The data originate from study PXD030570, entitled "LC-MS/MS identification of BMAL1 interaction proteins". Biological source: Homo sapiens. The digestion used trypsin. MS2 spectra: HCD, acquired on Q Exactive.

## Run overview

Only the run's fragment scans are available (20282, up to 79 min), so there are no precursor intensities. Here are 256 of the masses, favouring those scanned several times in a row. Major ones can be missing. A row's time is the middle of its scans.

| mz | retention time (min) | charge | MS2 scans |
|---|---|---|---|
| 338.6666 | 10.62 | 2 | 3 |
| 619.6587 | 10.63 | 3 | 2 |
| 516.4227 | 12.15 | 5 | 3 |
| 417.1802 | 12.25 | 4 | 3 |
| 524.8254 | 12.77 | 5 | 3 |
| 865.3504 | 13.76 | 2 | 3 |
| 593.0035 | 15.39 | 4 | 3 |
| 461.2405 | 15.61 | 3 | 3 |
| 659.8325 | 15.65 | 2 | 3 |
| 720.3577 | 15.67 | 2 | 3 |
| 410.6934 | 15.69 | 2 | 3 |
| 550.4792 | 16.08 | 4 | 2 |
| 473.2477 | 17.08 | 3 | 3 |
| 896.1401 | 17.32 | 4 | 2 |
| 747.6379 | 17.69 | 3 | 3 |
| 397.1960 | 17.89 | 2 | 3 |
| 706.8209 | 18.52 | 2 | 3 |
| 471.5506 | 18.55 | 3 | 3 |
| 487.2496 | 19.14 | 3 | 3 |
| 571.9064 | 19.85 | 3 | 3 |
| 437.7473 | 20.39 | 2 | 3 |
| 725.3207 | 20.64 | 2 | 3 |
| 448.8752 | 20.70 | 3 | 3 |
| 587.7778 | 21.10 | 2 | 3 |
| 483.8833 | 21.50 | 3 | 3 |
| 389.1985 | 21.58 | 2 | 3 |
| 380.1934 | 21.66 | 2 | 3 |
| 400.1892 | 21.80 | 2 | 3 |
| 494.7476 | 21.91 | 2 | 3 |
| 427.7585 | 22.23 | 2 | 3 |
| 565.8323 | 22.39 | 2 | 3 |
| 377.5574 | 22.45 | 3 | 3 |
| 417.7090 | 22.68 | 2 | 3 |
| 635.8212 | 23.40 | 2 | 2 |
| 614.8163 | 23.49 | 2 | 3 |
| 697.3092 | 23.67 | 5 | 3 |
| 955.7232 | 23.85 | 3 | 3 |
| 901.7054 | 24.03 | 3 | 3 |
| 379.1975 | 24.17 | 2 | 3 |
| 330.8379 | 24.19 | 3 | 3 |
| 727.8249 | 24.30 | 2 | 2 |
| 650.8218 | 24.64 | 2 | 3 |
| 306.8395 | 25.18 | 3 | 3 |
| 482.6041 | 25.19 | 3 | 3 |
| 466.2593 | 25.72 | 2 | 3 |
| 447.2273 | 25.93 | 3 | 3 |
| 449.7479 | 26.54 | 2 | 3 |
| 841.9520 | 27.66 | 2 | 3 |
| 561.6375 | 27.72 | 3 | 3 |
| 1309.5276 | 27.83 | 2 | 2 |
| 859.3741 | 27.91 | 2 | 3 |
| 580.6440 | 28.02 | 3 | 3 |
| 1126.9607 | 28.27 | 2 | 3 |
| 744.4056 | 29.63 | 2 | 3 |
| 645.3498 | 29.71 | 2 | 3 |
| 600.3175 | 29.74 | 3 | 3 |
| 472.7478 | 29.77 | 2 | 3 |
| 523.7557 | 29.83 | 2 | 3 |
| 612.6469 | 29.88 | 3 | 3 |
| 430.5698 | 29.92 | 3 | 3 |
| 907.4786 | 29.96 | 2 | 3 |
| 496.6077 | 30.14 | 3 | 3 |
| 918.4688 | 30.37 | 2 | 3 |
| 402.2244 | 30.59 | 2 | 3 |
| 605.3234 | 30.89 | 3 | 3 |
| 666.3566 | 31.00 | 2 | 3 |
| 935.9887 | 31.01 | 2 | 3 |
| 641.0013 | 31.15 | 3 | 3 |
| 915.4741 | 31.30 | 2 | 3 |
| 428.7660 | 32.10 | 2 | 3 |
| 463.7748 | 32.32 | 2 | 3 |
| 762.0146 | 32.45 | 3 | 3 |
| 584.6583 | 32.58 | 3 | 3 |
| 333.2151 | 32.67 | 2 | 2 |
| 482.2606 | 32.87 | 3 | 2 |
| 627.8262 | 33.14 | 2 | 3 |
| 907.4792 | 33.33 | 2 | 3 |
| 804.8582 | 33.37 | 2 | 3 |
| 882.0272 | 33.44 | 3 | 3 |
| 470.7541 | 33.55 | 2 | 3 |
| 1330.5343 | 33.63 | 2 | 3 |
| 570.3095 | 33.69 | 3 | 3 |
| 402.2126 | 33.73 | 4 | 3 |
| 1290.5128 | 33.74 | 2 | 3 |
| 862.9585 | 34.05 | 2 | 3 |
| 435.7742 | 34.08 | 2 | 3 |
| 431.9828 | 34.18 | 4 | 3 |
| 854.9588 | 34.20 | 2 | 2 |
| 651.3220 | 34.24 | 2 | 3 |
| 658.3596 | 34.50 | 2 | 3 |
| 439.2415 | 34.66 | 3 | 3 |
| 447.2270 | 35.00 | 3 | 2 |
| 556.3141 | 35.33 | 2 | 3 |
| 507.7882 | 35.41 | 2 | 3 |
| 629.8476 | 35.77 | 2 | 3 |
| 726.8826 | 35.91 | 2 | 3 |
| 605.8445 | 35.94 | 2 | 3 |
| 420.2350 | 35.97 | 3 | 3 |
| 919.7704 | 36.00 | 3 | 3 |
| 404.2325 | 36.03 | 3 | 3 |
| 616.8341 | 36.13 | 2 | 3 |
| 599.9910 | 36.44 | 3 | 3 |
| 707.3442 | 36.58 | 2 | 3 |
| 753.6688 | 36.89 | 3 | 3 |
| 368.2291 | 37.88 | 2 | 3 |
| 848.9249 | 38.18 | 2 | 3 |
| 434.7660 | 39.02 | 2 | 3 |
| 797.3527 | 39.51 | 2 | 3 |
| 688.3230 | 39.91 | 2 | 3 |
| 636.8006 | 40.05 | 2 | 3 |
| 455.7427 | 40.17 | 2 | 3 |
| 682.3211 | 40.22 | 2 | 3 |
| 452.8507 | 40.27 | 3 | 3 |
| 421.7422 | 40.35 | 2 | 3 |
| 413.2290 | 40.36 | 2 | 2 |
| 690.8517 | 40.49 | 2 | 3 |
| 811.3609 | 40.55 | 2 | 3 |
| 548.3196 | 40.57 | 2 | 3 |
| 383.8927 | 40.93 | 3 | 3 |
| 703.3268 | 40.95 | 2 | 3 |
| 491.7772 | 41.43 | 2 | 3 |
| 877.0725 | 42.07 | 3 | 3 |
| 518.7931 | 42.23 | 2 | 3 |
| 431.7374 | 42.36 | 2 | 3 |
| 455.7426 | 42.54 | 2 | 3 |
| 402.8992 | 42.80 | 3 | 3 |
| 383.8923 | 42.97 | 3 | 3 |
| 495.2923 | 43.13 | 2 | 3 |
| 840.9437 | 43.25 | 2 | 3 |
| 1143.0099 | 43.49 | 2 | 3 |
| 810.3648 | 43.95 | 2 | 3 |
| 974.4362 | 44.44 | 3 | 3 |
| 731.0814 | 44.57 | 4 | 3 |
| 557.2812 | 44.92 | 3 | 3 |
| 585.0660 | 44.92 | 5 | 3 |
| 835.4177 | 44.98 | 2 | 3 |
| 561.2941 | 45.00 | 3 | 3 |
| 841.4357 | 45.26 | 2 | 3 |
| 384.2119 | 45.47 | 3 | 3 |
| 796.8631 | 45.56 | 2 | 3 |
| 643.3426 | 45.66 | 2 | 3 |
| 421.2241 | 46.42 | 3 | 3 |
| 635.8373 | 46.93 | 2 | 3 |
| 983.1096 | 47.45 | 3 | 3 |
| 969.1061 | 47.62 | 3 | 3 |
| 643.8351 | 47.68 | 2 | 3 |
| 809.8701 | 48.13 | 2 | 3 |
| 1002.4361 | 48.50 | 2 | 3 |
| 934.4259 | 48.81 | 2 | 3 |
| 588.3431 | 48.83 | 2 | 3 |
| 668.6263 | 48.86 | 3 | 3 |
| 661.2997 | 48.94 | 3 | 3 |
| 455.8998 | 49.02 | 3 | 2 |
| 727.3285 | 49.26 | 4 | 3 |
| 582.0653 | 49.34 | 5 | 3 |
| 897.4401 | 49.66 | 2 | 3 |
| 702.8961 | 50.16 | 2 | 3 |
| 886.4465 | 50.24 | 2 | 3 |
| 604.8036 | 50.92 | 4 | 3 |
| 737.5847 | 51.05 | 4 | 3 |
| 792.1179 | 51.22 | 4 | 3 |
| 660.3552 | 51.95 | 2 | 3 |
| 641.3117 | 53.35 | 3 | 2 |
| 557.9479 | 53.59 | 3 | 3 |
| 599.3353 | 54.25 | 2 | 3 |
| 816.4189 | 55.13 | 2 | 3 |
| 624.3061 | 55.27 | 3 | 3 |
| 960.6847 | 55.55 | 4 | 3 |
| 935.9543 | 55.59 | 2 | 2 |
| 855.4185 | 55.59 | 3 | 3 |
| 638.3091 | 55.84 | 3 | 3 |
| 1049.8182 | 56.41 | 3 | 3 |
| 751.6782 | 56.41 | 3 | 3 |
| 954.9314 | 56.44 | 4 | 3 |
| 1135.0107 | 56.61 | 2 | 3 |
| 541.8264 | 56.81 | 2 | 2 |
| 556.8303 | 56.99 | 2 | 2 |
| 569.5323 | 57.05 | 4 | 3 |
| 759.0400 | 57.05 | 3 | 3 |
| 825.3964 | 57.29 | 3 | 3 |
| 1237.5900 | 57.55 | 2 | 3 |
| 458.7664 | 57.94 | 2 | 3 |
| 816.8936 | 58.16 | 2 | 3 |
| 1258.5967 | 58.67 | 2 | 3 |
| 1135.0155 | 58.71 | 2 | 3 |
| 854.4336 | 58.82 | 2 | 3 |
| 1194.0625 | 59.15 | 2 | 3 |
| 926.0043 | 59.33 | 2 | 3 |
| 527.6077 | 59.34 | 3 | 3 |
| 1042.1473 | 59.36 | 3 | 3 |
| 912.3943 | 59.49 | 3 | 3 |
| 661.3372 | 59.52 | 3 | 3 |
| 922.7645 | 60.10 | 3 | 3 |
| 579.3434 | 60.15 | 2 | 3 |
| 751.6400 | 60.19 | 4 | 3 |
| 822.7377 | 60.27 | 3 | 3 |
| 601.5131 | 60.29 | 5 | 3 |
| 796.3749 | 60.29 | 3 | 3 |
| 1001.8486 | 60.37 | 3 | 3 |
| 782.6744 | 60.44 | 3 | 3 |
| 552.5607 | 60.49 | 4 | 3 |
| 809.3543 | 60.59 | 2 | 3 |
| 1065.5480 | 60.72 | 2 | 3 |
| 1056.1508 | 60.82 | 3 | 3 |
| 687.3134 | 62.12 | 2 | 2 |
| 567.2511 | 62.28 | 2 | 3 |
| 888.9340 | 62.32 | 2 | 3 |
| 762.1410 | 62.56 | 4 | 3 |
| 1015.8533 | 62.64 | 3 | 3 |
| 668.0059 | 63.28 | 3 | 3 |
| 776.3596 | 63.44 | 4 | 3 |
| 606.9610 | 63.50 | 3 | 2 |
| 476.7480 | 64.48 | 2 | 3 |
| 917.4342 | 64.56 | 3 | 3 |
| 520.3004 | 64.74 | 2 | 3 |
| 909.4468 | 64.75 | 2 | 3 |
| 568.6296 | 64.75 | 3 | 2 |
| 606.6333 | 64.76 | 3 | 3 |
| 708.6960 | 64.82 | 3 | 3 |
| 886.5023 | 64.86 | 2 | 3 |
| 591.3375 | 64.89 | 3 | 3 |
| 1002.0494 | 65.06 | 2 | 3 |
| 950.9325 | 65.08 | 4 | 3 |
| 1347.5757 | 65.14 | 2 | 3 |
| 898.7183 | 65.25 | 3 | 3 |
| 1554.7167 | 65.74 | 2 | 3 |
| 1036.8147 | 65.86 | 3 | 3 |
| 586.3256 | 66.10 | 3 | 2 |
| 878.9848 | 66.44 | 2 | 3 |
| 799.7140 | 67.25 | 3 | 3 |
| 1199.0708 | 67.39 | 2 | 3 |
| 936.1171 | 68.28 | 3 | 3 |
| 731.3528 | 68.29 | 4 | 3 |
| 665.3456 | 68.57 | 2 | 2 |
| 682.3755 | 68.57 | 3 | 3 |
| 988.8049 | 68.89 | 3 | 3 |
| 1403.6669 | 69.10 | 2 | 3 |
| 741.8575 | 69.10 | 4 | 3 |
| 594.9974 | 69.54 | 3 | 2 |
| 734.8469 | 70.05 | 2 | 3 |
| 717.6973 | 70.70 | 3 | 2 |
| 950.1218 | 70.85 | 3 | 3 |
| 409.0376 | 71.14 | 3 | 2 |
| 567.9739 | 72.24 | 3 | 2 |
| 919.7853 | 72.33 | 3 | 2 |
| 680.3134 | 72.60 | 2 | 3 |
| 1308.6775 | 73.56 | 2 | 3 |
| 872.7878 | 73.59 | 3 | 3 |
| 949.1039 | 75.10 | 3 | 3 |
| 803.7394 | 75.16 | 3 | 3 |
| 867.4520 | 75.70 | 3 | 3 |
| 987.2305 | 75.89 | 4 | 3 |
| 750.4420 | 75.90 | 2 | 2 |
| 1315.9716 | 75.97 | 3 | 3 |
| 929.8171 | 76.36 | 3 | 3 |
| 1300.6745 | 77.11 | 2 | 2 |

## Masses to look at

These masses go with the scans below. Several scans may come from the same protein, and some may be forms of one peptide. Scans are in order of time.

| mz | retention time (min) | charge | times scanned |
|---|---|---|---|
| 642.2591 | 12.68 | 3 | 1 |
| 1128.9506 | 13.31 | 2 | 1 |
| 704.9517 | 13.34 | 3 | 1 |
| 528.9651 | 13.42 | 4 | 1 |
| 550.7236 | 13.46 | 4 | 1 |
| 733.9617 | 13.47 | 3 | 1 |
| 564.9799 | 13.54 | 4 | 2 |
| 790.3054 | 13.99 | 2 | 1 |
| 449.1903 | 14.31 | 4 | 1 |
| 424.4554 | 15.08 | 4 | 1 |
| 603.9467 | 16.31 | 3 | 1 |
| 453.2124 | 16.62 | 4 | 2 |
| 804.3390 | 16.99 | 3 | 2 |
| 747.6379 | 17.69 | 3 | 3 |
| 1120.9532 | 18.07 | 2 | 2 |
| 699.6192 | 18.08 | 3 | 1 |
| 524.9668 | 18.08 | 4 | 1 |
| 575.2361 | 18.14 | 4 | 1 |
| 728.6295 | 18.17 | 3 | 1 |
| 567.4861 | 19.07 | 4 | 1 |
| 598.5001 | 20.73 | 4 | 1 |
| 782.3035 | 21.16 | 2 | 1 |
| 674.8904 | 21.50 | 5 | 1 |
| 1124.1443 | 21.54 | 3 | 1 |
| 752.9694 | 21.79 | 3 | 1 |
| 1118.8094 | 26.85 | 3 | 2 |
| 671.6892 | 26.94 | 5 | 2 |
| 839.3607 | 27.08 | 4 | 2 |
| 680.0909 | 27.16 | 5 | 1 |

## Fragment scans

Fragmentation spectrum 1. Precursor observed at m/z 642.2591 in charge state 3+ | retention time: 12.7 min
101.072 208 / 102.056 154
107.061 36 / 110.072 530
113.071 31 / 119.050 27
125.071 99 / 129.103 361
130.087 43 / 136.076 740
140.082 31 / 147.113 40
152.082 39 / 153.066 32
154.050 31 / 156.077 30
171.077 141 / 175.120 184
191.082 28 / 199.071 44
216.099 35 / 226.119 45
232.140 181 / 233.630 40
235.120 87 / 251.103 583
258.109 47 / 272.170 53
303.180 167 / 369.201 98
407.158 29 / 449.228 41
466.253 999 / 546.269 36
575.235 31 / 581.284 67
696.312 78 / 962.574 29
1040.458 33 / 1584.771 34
Candidate: DYQESM(ox)DTDKDDPHGR
P(correct): 0.99
Ion assignments:
mz,ion
175.120,y1
232.140,y2
369.201,y3
466.253,y4
233.630,y4(2+)
581.284,y5
696.312,y6
407.158,b3
449.228,y4-NH3
251.103,a2
235.120,int PH
258.109,int QE
101.072,imm Q
102.056,imm E
110.072,imm H
136.076,imm Y

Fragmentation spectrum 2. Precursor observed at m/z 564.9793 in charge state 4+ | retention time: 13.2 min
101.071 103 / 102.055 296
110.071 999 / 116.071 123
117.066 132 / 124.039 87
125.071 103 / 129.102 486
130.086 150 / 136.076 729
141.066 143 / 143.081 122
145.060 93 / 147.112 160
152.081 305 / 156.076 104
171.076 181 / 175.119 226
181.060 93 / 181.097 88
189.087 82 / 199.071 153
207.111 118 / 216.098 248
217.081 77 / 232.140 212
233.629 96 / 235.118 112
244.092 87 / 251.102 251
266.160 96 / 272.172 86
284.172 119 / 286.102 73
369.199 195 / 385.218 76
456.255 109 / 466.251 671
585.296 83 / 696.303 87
Relative to scan 1, the neutral mass is about 332.13 Da heavier. Shared peaks include that scan's y1, y2, y3, y4, y4(2+) and y6.
Candidate: GSSTDYQESM(ox)DTDKDDPHGR
P(correct): 0.90
Ion assignments:
mz,ion
175.119,y1
232.140,y2
369.199,y3
466.251,y4
233.629,y4(2+)
696.303,y6
145.060,b2
117.066,a2
171.076,int ST-H2O
189.087,int ST
199.071,int TD-H2O
217.081,int TD
235.118,int PH
101.071,imm Q
102.055,imm E
110.071,imm H
136.076,imm Y

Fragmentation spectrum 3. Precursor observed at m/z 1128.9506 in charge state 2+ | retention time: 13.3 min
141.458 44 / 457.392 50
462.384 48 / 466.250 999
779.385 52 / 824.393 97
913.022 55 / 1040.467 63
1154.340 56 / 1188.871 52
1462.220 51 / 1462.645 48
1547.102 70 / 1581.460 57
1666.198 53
Candidate: GSSTDYQESM(ox)DTDKDDPHGR
P(correct): 0.60
Ion assignments:
mz,ion
466.250,y4
824.393,y7
1040.467,y9

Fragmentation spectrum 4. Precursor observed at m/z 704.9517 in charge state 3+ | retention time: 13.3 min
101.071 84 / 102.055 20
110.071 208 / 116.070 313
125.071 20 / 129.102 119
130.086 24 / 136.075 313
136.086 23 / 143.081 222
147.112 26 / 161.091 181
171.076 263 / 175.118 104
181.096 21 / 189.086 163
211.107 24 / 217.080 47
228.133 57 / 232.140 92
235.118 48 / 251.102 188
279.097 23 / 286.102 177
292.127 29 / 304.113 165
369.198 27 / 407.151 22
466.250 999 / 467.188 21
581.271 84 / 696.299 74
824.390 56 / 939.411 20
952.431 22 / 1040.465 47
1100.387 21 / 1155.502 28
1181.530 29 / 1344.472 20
Relative to scan 2, this peptide measures about 144.05 Da lighter. Recurring here: scan 2's y1, y2, y3, y4 and y6.
Candidate: STDYQESM(ox)DTDKDDPHGR
P(correct): 0.99
Ion assignments:
mz,ion
175.118,y1
232.140,y2
369.198,y3
466.250,y4
581.271,y5
696.299,y6
824.390,y7
939.411,y8
1040.465,y9
1155.502,y10
189.086,b2
304.113,b3
171.076,b2-H2O
286.102,b3-H2O
161.091,a2
217.080,int TD
235.118,int PH
251.102,int DY-CO
279.097,int DY
292.127,int YQ
407.151,int DYQ
101.071,imm Q
102.055,imm E
110.071,imm H
136.075,imm Y

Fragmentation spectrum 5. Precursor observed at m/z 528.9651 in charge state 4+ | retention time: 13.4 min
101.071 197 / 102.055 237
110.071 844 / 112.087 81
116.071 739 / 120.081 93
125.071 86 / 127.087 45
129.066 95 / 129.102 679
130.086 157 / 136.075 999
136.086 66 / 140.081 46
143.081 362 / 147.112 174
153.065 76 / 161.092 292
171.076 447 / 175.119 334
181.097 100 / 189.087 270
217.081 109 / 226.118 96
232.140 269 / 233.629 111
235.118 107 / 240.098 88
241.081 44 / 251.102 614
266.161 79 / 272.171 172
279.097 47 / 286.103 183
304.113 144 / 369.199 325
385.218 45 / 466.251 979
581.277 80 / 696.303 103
Same neutral mass as scan 4, in a different charge state and at about the same time. Shared peaks include scan 4's b2, b3, y1, y2, y3, y4, y5 and y6.
Candidate: STDYQESM(ox)DTDKDDPHGR
P(correct): 0.90
Ion assignments:
mz,ion
175.119,y1
232.140,y2
369.199,y3
466.251,y4
233.629,y4(2+)
581.277,y5
696.303,y6
189.087,b2
304.113,b3
171.076,b2-H2O
286.103,b3-H2O
161.092,a2
217.081,int TD
235.118,int PH
251.102,int DY-CO
279.097,int DY
101.071,imm Q
102.055,imm E
110.071,imm H
112.087,imm R-NH3
136.075,imm Y

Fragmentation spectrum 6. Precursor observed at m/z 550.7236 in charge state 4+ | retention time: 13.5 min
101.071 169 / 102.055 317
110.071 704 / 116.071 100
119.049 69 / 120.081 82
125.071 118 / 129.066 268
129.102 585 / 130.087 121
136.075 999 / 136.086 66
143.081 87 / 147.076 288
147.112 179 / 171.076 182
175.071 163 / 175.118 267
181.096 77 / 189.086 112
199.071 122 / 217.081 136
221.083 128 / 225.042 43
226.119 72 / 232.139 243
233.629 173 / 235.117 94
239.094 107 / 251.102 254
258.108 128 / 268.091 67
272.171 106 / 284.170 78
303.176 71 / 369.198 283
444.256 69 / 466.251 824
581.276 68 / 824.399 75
Compared with scan 2, this peptide measures about 57.02 Da lighter. Shared peaks include scan 2's y1, y2, y3, y4 and y4(2+).
Candidate: SSTDYQESM(ox)DTDKDDPHGR
P(correct): 0.90
Ion assignments:
mz,ion
175.118,y1
232.139,y2
369.198,y3
466.251,y4
233.629,y4(2+)
581.276,y5
824.399,y7
175.071,b2
258.108,b3-H2O
147.076,a2
171.076,int ST-H2O
189.086,int ST
199.071,int TD-H2O
217.081,int TD
235.117,int PH
101.071,imm Q
102.055,imm E
110.071,imm H
136.075,imm Y

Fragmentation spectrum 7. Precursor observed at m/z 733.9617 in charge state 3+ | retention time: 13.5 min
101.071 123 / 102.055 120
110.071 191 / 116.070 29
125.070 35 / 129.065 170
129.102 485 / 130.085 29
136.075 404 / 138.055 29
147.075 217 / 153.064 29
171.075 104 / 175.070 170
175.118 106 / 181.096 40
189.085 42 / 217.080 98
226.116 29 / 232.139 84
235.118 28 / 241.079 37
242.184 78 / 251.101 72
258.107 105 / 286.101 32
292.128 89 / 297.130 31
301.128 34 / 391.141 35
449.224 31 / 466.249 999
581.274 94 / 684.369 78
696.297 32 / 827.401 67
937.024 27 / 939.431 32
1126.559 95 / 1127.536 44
The same neutral mass as scan 6, in a different charge state and at about the same time. Recurring here: that scan's b2, y1, y2, y4 and y5.
Candidate: SSTDYQESM(ox)DTDKDDPHGR
P(correct): 0.90
Ion assignments:
mz,ion
175.118,y1
232.139,y2
466.249,y4
581.274,y5
696.297,y6
939.431,y8
175.070,b2
391.141,b4
449.224,y4-NH3
258.107,b3-H2O
147.075,a2
171.075,int ST-H2O
189.085,int ST
217.080,int TD
235.118,int PH
292.128,int YQ
101.071,imm Q
102.055,imm E
110.071,imm H
136.075,imm Y

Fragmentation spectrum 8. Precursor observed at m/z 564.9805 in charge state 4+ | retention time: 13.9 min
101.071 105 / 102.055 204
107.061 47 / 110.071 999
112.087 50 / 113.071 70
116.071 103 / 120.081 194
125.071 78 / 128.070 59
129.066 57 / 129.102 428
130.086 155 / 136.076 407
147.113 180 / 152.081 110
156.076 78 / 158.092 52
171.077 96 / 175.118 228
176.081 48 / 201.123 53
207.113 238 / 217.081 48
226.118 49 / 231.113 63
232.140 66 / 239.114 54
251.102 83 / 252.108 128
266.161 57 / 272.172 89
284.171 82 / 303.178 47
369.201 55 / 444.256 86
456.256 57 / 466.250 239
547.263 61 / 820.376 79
Same precursor as scan 2. The peaks in common include scan 2's y1, y2, y3 and y4.
Candidate: GSSTDYQESM(ox)DTDKDDPHGR
P(correct): 0.60
Ion assignments:
mz,ion
175.118,y1
232.140,y2
369.201,y3
466.250,y4
158.092,y1-NH3
101.071,imm Q
102.055,imm E
110.071,imm H
112.087,imm R-NH3
136.076,imm Y

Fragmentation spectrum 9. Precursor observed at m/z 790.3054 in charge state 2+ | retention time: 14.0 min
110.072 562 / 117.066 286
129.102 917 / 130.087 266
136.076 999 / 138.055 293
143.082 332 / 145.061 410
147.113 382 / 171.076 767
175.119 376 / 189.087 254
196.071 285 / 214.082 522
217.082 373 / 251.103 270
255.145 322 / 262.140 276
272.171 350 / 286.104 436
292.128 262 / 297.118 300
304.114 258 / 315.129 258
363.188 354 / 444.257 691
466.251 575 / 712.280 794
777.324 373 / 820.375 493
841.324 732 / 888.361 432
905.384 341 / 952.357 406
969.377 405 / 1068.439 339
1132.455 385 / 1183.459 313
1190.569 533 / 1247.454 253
Candidate: GSSTDYQESM(ox)DTDK
P(correct): 0.99
Ion assignments:
mz,ion
147.113,y1
262.140,y2
363.188,y3
712.280,y6
841.324,y7
969.377,y8
1132.455,y9
145.061,b2
129.102,y1-H2O
130.087,y1-NH3
777.324,y7-CH4SO
905.384,y8-CH4SO
952.357,y8-NH3
214.082,b3-H2O
315.129,b4-H2O
117.066,a2
286.104,int STD-H2O
304.114,int STD
136.076,imm Y

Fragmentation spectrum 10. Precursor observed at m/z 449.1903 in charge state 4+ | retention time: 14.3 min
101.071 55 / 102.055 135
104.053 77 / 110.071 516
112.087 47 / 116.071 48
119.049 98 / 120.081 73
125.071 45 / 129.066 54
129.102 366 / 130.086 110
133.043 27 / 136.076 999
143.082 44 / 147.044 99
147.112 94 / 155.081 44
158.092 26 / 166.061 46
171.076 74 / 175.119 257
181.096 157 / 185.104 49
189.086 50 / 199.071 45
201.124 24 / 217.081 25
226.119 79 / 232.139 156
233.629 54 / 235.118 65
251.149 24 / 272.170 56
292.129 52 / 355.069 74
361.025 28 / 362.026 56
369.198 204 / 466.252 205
Against scan 1, this peptide measures about 131.02 Da lighter. Recurring here: scan 1's y1, y2, y3, y4 and y4(2+).
Candidate: YQESMDTDKDDPHGR
P(correct): 0.75
Ion assignments:
mz,ion
175.119,y1
232.139,y2
369.198,y3
185.104,y3(2+)
466.252,y4
233.629,y4(2+)
292.129,b2
158.092,y1-NH3
189.086,int ES-CO
199.071,int ES-H2O
217.081,int ES
235.118,int PH
101.071,imm Q
102.055,imm E
104.053,imm M
110.071,imm H
112.087,imm R-NH3
136.076,imm Y

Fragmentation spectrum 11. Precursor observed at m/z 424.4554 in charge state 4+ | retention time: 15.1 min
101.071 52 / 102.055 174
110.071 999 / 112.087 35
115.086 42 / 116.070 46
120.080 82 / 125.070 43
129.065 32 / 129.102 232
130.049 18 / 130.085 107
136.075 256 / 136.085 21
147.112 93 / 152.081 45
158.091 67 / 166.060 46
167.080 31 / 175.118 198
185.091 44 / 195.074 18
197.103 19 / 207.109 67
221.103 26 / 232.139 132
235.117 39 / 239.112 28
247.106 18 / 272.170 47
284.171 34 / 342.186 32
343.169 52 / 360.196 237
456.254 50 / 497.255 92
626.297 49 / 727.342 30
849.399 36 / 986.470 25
Candidate: DPHGRLEYTEHQGR
P(correct): 0.90
Ion assignments:
mz,ion
175.118,y1
232.139,y2
360.196,y3
497.255,y4
626.297,y5
727.342,y6
158.091,y1-NH3
342.186,y3-H2O
343.169,y3-NH3
195.074,b2-H2O
185.091,a2
235.117,int PH
456.254,int GRLE
101.071,imm Q
102.055,imm E
110.071,imm H
112.087,imm R-NH3
136.075,imm Y

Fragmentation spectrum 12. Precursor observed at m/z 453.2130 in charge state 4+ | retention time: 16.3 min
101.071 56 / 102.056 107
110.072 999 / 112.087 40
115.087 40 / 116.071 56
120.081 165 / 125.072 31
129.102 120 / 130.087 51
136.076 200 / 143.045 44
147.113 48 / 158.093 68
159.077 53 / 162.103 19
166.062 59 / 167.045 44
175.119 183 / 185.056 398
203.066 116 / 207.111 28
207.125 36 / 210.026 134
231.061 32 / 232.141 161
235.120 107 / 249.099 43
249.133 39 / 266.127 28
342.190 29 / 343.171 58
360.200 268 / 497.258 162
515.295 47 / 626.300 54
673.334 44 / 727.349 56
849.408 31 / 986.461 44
Relative to scan 11, this peptide measures about 115.03 Da heavier. Shared peaks include that scan's y1, y2, y3, y4, y5 and y6.
Candidate: DDPHGRLEYTEHQGR
P(correct): 0.99
Ion assignments:
mz,ion
175.119,y1
232.141,y2
360.200,y3
497.258,y4
249.133,y4(2+)
626.300,y5
727.349,y6
673.334,y11(2+)
231.061,b2
158.093,y1-NH3
342.190,y3-H2O
343.171,y3-NH3
203.066,a2
207.125,int PH-CO
235.120,int PH
266.127,int HQ
101.071,imm Q
102.056,imm E
110.072,imm H
112.087,imm R-NH3
136.076,imm Y

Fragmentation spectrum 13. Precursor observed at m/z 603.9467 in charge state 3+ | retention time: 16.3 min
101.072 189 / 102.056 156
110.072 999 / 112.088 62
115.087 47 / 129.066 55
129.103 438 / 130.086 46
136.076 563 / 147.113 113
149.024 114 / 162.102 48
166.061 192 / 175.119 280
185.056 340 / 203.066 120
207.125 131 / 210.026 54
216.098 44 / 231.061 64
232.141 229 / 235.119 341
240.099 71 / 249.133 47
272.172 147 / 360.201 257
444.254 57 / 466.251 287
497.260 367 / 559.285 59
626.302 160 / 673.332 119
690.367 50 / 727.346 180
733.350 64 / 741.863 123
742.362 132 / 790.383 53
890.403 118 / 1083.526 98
Same neutral mass as scan 12, at another charge and at about the same time. Recurring here: that scan's y1, y2, y3, y4, y4(2+), y5, y6 and y11(2+).
Candidate: DDPHGRLEYTEHQGR
P(correct): 0.99
Ion assignments:
mz,ion
175.119,y1
232.141,y2
360.201,y3
497.260,y4
249.133,y4(2+)
626.302,y5
727.346,y6
890.403,y7
673.332,y11(2+)
741.863,y12(2+)
790.383,y13(2+)
231.061,b2
733.350,y12-NH3(2+)
203.066,a2
207.125,int PH-CO
235.119,int PH
690.367,int PHGRLE
101.072,imm Q
102.056,imm E
110.072,imm H
112.088,imm R-NH3
136.076,imm Y
742.362,y12(2+) 13C

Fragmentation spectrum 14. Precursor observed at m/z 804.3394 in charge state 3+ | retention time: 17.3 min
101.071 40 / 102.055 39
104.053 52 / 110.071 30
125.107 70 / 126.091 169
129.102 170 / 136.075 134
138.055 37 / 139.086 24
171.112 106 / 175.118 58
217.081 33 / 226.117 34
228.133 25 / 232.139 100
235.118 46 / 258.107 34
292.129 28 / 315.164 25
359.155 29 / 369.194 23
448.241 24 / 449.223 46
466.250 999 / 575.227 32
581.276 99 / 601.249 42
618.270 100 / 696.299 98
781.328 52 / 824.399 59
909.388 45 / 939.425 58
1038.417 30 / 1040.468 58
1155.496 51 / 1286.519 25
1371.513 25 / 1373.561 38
Compared with scan 2, the neutral mass is about 154.11 Da heavier. Shared peaks include that scan's y1, y2, y3, y4 and y6.
Candidate: (ac)-KGSSTDYQESMDTDKDDPHGR
P(correct): 0.90
Ion assignments:
mz,ion
175.118,y1
232.139,y2
369.194,y3
466.250,y4
581.276,y5
696.299,y6
824.399,y7
939.425,y8
1040.468,y9
1155.496,y10
1373.561,y12
171.112,b1
228.133,b2
315.164,b3
618.270,b6
781.328,b7
909.388,b8
448.241,y4-H2O
449.223,y4-NH3
601.249,b6-NH3
217.081,int TD
235.118,int PH
258.107,int QE
292.129,int YQ
359.155,int DKD
101.071,imm Q
102.055,imm E
104.053,imm M
110.071,imm H
136.075,imm Y

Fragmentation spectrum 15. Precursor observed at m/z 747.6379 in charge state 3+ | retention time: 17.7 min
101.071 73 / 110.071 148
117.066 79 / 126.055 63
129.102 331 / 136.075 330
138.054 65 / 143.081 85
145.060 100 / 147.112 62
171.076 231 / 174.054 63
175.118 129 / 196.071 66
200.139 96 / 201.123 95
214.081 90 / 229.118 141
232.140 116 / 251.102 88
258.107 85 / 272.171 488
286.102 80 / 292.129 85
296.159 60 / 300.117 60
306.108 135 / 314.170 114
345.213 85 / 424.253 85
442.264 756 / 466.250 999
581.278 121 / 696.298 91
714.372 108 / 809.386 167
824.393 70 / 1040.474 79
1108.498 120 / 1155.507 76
Compared with scan 2, this peptide measures about 16.00 Da lighter. Recurring here: that scan's b2, y1, y2, y4 and y6.
Candidate: GSSTDYQESMDTDKDDPHGR
P(correct): 0.90
Ion assignments:
mz,ion
175.118,y1
232.140,y2
466.250,y4
581.278,y5
696.298,y6
824.393,y7
1040.474,y9
1155.507,y10
145.060,b2
214.081,b3-H2O
117.066,a2
101.071,imm Q
110.071,imm H
136.075,imm Y

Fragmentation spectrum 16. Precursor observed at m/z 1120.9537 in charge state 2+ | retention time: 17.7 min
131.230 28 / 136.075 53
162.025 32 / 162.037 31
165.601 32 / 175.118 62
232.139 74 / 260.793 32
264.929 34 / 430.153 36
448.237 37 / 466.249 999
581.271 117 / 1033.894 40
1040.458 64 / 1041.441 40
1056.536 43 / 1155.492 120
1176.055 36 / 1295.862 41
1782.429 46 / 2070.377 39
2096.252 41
The same neutral mass as scan 15, in a different charge state and at about the same time. Recurring here: that scan's y1, y2, y4, y5, y9 and y10.
Candidate: GSSTDYQESMDTDKDDPHGR
P(correct): 0.90
Ion assignments:
mz,ion
175.118,y1
232.139,y2
466.249,y4
581.271,y5
1040.458,y9
1155.492,y10
1033.894,b19(2+)
448.237,y4-H2O
430.153,b5-H2O
136.075,imm Y

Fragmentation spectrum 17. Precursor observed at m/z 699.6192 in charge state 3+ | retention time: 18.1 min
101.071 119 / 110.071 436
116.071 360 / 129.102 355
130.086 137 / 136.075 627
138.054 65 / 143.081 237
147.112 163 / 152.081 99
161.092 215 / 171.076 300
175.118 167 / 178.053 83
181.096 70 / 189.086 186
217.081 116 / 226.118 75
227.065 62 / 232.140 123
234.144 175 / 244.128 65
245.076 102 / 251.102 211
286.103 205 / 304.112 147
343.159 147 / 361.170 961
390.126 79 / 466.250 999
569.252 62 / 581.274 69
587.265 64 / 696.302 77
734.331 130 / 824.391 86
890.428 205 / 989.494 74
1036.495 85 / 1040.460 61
Compared with scan 5, the neutral mass is about 16.00 Da lighter. The peaks in common include that scan's b2, b3, y1, y2, y4, y5 and y6.
Candidate: STDYQESMDTDKDDPHGR
P(correct): 0.99
Ion assignments:
mz,ion
175.118,y1
232.140,y2
466.250,y4
581.274,y5
696.302,y6
824.391,y7
189.086,b2
304.112,b3
569.252,y10-H2O(2+)
171.076,b2-H2O
286.103,b3-H2O
161.092,a2
217.081,int TD
244.128,int DK
101.071,imm Q
110.071,imm H
136.075,imm Y

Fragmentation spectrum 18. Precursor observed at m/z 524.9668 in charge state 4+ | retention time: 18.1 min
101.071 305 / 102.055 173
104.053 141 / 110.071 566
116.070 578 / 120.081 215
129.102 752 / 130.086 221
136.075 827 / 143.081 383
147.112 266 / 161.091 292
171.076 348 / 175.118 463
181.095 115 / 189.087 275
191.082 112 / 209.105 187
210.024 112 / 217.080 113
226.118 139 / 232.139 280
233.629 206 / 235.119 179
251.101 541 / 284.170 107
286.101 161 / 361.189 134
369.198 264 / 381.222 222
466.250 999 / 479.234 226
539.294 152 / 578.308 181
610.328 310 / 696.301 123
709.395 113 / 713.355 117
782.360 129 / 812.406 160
Same neutral mass as scan 17, in a different charge state and at about the same time. Shared peaks include that scan's b2, y1, y2, y4 and y6.
Candidate: STDYQESMDTDKDDPHGR
P(correct): 0.90
Ion assignments:
mz,ion
175.118,y1
232.139,y2
369.198,y3
466.250,y4
233.629,y4(2+)
696.301,y6
189.087,b2
171.076,b2-H2O
286.101,b3-H2O
161.091,a2
217.080,int TD
235.119,int PH
101.071,imm Q
102.055,imm E
104.053,imm M
110.071,imm H
136.075,imm Y

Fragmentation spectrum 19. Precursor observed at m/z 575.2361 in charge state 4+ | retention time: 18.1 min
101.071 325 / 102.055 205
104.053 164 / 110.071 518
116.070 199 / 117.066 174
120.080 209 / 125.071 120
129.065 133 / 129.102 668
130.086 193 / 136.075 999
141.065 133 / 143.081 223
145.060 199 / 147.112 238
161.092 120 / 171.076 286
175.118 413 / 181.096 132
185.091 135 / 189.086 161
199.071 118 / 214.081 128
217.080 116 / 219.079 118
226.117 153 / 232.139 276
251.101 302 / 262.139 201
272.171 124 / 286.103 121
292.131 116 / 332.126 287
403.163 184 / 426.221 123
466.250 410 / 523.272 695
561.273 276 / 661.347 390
Candidate: GSSTDYQESMDTDKDDPH(cam)GR
P(correct): 0.35
Ion assignments:
mz,ion
175.118,y1
232.139,y2
426.221,y3
523.272,y4
262.139,y4(2+)
145.060,b2
214.081,b3-H2O
117.066,a2
101.071,imm Q
102.055,imm E
104.053,imm M
110.071,imm H
136.075,imm Y

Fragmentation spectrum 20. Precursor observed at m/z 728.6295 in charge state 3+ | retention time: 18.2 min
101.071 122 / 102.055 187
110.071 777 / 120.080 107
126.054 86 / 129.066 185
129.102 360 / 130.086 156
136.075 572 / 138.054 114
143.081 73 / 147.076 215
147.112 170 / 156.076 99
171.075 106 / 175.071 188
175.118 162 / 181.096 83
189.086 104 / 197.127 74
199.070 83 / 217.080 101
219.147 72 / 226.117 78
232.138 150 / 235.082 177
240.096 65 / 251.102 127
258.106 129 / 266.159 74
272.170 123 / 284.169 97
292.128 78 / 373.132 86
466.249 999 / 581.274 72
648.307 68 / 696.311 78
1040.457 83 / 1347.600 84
Against scan 7, the neutral mass is about 16.00 Da lighter. Recurring here: that scan's b2, y1, y2, y4, y5 and y6.
Candidate: SSTDYQESMDTDKDDPHGR
P(correct): 0.90
Ion assignments:
mz,ion
175.118,y1
232.138,y2
466.249,y4
581.274,y5
696.311,y6
1040.457,y9
175.071,b2
258.106,b3-H2O
373.132,b4-H2O
147.076,a2
171.075,int ST-H2O
189.086,int ST
199.070,int TD-H2O
217.080,int TD
292.128,int YQ
101.071,imm Q
102.055,imm E
110.071,imm H
136.075,imm Y

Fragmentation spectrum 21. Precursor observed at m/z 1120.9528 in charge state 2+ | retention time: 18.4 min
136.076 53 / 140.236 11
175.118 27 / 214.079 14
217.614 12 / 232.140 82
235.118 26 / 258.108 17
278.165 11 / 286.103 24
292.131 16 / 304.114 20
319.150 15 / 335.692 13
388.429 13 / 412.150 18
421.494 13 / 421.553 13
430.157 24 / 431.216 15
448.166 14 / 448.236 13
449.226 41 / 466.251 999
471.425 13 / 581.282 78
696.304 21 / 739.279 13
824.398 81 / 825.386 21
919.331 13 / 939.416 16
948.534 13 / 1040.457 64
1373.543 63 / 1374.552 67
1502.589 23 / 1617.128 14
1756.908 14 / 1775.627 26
Same neutral mass as scan 15, in a different charge state. Shared peaks include scan 15's y1, y2, y4, y5, y6, y7 and y9.
Candidate: GSSTDYQESMDTDKDDPHGR
P(correct): 0.99
Ion assignments:
mz,ion
175.118,y1
232.140,y2
466.251,y4
581.282,y5
696.304,y6
824.398,y7
939.416,y8
1040.457,y9
1502.589,y13
448.166,b5
739.279,b7
1775.627,b16
449.226,y4-NH3
214.079,b3-H2O
430.157,b5-H2O
235.118,int PH
258.108,int QE
286.103,int STD-H2O
292.131,int YQ
304.114,int STD
136.076,imm Y

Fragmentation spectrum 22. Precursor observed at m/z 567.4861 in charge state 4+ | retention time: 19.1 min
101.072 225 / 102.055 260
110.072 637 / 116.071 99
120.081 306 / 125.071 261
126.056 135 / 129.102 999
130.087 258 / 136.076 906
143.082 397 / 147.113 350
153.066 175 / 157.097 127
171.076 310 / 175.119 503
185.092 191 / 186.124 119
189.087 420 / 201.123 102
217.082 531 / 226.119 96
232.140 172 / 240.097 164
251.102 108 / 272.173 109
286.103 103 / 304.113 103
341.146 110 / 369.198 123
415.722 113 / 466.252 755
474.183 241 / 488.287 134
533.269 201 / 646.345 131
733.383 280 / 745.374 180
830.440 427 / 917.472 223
Candidate: (+26)-GSSTDYQESMDTDKDDPHGR
P(correct): 0.40
Ion assignments:
mz,ion
175.119,y1
232.140,y2
369.198,y3
466.252,y4
171.076,b2
474.183,b5
153.066,b2-H2O
240.097,b3-H2O
341.146,b4-H2O
143.082,a2
189.087,int ST
217.082,int TD
286.103,int STD-H2O
304.113,int STD
101.072,imm Q
102.055,imm E
110.072,imm H
136.076,imm Y

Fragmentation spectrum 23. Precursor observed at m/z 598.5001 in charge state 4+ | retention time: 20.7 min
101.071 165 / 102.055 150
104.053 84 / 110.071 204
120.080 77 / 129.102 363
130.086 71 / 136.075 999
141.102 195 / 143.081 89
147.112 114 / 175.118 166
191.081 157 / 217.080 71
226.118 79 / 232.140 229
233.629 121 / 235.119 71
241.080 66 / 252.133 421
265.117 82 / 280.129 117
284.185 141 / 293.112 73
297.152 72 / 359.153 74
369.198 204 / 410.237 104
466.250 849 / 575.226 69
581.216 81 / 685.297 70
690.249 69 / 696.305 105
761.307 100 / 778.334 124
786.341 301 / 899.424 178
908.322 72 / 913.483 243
Candidate: KGSSTDYQESMDTDKDDPHGR and a sodium ion in place of a proton (+21.982 Da), position not fixed by the fragments
P(correct): 0.40
Ion assignments:
mz,ion
175.118,y1
232.140,y2
369.198,y3
466.250,y4
233.629,y4(2+)
696.305,y6
761.307,b7
581.216,b6-NH3
217.080,int ES
235.119,int PH
359.153,int DKD
101.071,imm Q
102.055,imm E
104.053,imm M
110.071,imm H
136.075,imm Y

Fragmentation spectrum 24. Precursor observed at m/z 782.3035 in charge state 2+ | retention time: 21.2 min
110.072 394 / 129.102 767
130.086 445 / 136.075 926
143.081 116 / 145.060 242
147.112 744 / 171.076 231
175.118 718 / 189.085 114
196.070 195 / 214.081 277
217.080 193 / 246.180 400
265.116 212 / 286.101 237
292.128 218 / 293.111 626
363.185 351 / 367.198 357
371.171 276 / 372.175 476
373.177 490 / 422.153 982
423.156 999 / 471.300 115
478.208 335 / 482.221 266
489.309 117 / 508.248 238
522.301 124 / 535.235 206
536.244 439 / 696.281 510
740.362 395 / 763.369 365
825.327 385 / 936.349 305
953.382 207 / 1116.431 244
Against scan 9, the neutral mass is about 16.00 Da lighter. Shared peaks include scan 9's b2, y1 and y3. Shifted by that mass: that scan's y6 to 696.281, y7 to 825.327, y8 to 953.382.
Candidate: GSSTDYQESMDTDK
P(correct): 0.90
Ion assignments:
mz,ion
147.112,y1
363.185,y3
478.208,y4
696.281,y6
825.327,y7
953.382,y8
145.060,b2
129.102,y1-H2O
130.086,y1-NH3
936.349,y8-NH3
214.081,b3-H2O
136.075,imm Y

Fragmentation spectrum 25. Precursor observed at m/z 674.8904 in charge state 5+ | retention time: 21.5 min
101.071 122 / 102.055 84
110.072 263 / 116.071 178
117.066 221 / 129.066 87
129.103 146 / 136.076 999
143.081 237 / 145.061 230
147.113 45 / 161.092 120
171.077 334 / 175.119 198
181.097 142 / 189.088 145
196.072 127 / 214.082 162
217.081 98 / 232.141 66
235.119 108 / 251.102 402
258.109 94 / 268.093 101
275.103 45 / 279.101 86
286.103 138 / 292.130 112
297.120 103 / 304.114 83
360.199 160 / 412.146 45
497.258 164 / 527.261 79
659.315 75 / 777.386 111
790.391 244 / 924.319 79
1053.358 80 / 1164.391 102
Relative to scan 2, the neutral mass is about 1113.53 Da heavier. The peaks in common include scan 2's b2, y1 and y2. Moved by the same mass, divided by the ion's charge: scan 2's y4(2+) to 790.391 (y13(2+) here).
Candidate: GSSTDYQESM(ox)DTDKDDPHGRLEYTEHQGR
P(correct): 0.60
Ion assignments:
mz,ion
175.119,y1
232.141,y2
360.199,y3
497.258,y4
790.391,y13(2+)
527.261,y13(3+)
145.061,b2
214.082,b3-H2O
117.066,a2
161.092,int ST-CO
171.077,int ST-H2O
189.088,int ST
217.081,int TD
235.119,int PH
258.109,int QE
286.103,int STD-H2O
292.130,int YQ
304.114,int STD
101.071,imm Q
102.055,imm E
110.072,imm H
136.076,imm Y

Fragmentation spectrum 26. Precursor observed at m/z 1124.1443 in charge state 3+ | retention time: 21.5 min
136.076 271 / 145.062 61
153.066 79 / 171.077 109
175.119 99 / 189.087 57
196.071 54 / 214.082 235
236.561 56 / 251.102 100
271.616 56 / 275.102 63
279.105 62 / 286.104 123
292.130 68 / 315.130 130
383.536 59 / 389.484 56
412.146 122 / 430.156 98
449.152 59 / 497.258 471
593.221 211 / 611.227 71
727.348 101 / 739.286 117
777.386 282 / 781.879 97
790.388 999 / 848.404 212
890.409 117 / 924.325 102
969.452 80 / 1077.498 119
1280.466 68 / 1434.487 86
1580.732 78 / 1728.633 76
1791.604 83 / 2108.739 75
Relative to scan 2, the neutral mass is about 1113.52 Da heavier. Recurring here: scan 2's b2 and y1. Moved by the same mass, divided by the ion's charge: that scan's y4(2+) to 790.388 (y13(2+) here).
Candidate: GSSTDYQESM(ox)DTDKDDPHGRLEYTEHQGR
P(correct): 0.90
Ion assignments:
mz,ion
175.119,y1
497.258,y4
727.348,y6
890.409,y7
790.388,y13(2+)
969.452,y16(2+)
1077.498,y18(2+)
145.062,b2
611.227,b6
739.286,b7
781.879,y13-NH3(2+)
214.082,b3-H2O
315.130,b4-H2O
430.156,b5-H2O
593.221,b6-H2O
171.077,int ST-H2O
189.087,int ST
292.130,int YQ
136.076,imm Y

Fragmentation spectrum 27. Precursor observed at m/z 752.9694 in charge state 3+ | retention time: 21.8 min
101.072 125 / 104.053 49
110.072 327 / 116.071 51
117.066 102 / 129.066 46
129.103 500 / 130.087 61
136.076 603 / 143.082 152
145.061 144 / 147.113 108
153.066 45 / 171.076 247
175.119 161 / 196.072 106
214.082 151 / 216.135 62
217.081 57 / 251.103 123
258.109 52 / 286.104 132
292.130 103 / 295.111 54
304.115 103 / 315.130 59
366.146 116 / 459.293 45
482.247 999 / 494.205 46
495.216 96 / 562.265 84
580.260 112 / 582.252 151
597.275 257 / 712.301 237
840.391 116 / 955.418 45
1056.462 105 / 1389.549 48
Candidate: GSSTDYQESMDTDKDDPH(ox)GR
P(correct): 0.30
Other contenders: GSSTDYQESMDTDKDDP(ox)HGR, 0.10
The peaks do not settle the modification site.
Ion assignments, taking the likeliest candidate:
mz,ion
175.119,y1
482.247,y4
597.275,y5
712.301,y6
840.391,y7
955.418,y8
1056.462,y9
145.061,b2
214.082,b3-H2O
315.130,b4-H2O
117.066,a2
217.081,int TD
258.109,int QE
286.104,int STD-H2O
292.130,int YQ
304.115,int STD
101.072,imm Q
104.053,imm M
110.072,imm H
136.076,imm Y

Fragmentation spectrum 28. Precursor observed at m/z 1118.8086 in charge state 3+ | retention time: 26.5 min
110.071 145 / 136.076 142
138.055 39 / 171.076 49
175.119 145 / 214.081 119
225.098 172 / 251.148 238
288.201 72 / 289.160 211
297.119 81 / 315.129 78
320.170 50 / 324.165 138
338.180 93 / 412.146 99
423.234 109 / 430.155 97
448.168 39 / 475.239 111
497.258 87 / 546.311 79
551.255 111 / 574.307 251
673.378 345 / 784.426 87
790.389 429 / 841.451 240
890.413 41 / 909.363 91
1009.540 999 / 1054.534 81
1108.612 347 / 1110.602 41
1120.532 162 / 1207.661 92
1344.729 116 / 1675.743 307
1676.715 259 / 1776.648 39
Against scan 26, this peptide measures about 16.01 Da lighter. Recurring here: that scan's y1, y4, y7 and y13(2+).
Candidate: GSSTDYQESMDTDKDDPHGRLEYTEHQGR
P(correct): 0.60
Ion assignments:
mz,ion
175.119,y1
497.258,y4
890.413,y7
790.389,y13(2+)
448.168,b5
214.081,b3-H2O
315.129,b4-H2O
430.155,b5-H2O
110.071,imm H
136.076,imm Y

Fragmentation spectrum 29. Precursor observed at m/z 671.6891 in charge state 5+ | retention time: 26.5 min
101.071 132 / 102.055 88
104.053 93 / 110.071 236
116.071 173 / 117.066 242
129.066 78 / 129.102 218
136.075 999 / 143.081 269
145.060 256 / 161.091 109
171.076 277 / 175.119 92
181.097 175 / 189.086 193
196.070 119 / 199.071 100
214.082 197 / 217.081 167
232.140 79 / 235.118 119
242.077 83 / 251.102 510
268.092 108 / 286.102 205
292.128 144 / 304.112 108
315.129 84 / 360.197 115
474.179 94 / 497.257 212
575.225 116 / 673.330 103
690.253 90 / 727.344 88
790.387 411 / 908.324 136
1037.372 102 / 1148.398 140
Relative to scan 26, the neutral mass is about 16.00 Da lighter. Recurring here: scan 26's b2, y1, y4, y6 and y13(2+).
Candidate: GSSTDYQESMDTDKDDPHGRLEYTEHQGR
P(correct): 0.90
Ion assignments:
mz,ion
175.119,y1
232.140,y2
360.197,y3
497.257,y4
727.344,y6
673.330,y11(2+)
790.387,y13(2+)
145.060,b2
214.082,b3-H2O
315.129,b4-H2O
117.066,a2
161.091,int ST-CO
171.076,int ST-H2O
189.086,int ST
199.071,int TD-H2O
217.081,int TD
235.118,int PH
286.102,int STD-H2O
292.128,int YQ
304.112,int STD
474.179,int DKDD
101.071,imm Q
102.055,imm E
104.053,imm M
110.071,imm H
136.075,imm Y

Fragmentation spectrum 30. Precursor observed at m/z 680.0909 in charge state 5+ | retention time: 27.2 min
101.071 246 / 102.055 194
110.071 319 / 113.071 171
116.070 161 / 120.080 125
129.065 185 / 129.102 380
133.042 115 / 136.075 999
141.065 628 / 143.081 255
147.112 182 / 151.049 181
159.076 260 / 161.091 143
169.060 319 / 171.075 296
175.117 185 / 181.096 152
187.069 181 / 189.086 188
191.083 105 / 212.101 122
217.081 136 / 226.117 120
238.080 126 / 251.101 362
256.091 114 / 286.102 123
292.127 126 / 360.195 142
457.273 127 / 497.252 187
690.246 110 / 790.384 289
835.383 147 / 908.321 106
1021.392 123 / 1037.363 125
Candidate: (+26)-GSSTDYQESM(ox)DTDKDDPHGRLEYTEHQGR
P(correct): 0.25
Ion assignments:
mz,ion
175.117,y1
360.195,y3
497.252,y4
790.384,y13(2+)
171.075,b2
143.081,a2
101.071,imm Q
102.055,imm E
110.071,imm H
136.075,imm Y

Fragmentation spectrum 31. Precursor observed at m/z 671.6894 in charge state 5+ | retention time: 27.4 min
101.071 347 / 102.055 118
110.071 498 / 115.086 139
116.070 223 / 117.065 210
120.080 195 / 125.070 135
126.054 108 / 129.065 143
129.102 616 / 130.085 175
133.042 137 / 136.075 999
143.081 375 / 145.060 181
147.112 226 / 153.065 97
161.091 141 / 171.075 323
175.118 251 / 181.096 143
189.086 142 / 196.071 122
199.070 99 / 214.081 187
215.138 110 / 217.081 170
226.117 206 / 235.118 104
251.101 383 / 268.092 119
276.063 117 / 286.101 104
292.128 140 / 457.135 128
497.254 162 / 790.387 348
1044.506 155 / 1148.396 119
Same precursor as scan 29. Shared peaks include scan 29's b2, y1, y4 and y13(2+).
Candidate: GSSTDYQESMDTDKDDPHGRLEYTEHQGR
P(correct): 0.60
Ion assignments:
mz,ion
175.118,y1
497.254,y4
790.387,y13(2+)
145.060,b2
214.081,b3-H2O
117.065,a2
101.071,imm Q
102.055,imm E
110.071,imm H
136.075,imm Y

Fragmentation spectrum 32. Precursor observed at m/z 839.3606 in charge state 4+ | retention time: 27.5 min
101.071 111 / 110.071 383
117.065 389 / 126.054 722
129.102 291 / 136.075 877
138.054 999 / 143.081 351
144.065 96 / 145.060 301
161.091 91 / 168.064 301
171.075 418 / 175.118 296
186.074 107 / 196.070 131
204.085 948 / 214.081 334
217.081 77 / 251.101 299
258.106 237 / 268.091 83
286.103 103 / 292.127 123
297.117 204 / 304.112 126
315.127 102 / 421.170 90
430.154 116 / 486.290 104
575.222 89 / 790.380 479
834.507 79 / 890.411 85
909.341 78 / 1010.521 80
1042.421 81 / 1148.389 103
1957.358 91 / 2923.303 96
The same neutral mass as scan 29, at another charge. Shared peaks include scan 29's b2, y1 and y13(2+).
Candidate: GSSTDYQESMDTDKDDPHGRLEYTEHQGR
P(correct): 0.60
Ion assignments:
mz,ion
175.118,y1
890.411,y7
790.380,y13(2+)
145.060,b2
214.081,b3-H2O
315.127,b4-H2O
430.154,b5-H2O
117.065,a2
286.103,int STD-H2O
304.112,int STD
421.170,int YQE
101.071,imm Q
110.071,imm H
136.075,imm Y

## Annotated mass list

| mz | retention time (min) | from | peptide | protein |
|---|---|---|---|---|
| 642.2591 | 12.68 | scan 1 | DYQESM(ox)DTDKDDPHGR | BMAL1 |
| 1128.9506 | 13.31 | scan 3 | GSSTDYQESM(ox)DTDKDDPHGR (uncertain) | BMAL1, if the peptide is right |
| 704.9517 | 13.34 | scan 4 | STDYQESM(ox)DTDKDDPHGR | BMAL1 |
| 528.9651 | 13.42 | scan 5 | STDYQESM(ox)DTDKDDPHGR | BMAL1 |
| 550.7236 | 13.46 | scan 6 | SSTDYQESM(ox)DTDKDDPHGR | BMAL1 |
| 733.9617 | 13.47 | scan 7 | SSTDYQESM(ox)DTDKDDPHGR | BMAL1 |
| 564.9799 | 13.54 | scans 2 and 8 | GSSTDYQESM(ox)DTDKDDPHGR | BMAL1 |
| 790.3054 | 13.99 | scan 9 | GSSTDYQESM(ox)DTDK | BMAL1 |
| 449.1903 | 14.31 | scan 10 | YQESMDTDKDDPHGR (uncertain) | BMAL1, if the peptide is right |
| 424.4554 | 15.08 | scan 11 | DPHGRLEYTEHQGR | BMAL1 |
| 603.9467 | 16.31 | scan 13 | DDPHGRLEYTEHQGR | BMAL1 |
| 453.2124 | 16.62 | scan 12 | DDPHGRLEYTEHQGR | BMAL1 |
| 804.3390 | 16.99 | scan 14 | (ac)-KGSSTDYQESMDTDKDDPHGR | BMAL1 |
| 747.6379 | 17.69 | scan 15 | GSSTDYQESMDTDKDDPHGR | BMAL1 |
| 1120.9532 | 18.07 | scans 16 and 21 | GSSTDYQESMDTDKDDPHGR | BMAL1 |
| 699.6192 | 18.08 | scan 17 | STDYQESMDTDKDDPHGR | BMAL1 |
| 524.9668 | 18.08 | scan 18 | STDYQESMDTDKDDPHGR | BMAL1 |
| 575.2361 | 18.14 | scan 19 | GSSTDYQESMDTDKDDPH(cam)GR (only a guess) | BMAL1, if the peptide is right |
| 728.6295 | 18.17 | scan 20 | SSTDYQESMDTDKDDPHGR | BMAL1 |
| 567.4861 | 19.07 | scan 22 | (+26)-GSSTDYQESMDTDKDDPHGR (only a guess) | BMAL1, if the peptide is right |
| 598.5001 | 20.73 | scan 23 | KGSSTDYQESMDTDKDDPHGR + a sodium ion in place of a proton (+21.982 Da) (site open) (only a guess) | BMAL1, if the peptide is right |
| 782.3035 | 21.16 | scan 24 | GSSTDYQESMDTDK | BMAL1 |
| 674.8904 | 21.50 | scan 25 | GSSTDYQESM(ox)DTDKDDPHGRLEYTEHQGR (uncertain) | BMAL1, if the peptide is right |
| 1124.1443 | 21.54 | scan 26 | GSSTDYQESM(ox)DTDKDDPHGRLEYTEHQGR | BMAL1 |
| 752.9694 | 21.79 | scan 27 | GSSTDYQESMDTDKDDPH(ox)GR (only a guess) | BMAL1, if the peptide is right |
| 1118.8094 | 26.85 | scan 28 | GSSTDYQESMDTDKDDPHGRLEYTEHQGR (uncertain) | BMAL1, if the peptide is right |
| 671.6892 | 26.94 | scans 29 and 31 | GSSTDYQESMDTDKDDPHGRLEYTEHQGR | BMAL1 |
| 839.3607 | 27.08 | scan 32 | GSSTDYQESMDTDKDDPHGRLEYTEHQGR (uncertain) | BMAL1, if the peptide is right |
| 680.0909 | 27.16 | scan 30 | (+26)-GSSTDYQESM(ox)DTDKDDPHGRLEYTEHQGR (only a guess) | BMAL1, if the peptide is right |

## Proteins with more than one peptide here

- Scans 1, 2, 4, 5, 6, 7, 9, 11, 12, 13, 14, 15, 16, 17, 18, 20, 21, 24, 26 and 29: 9 peptides of Basic helix-loop-helix ARNT-like protein 1 (BMAL1, O00327). These scans cover residues 40-69 of its 626 residues. Scans 3, 8, 10, 19, 22, 23, 25, 27, 28, 30, 31 and 32 may belong here too.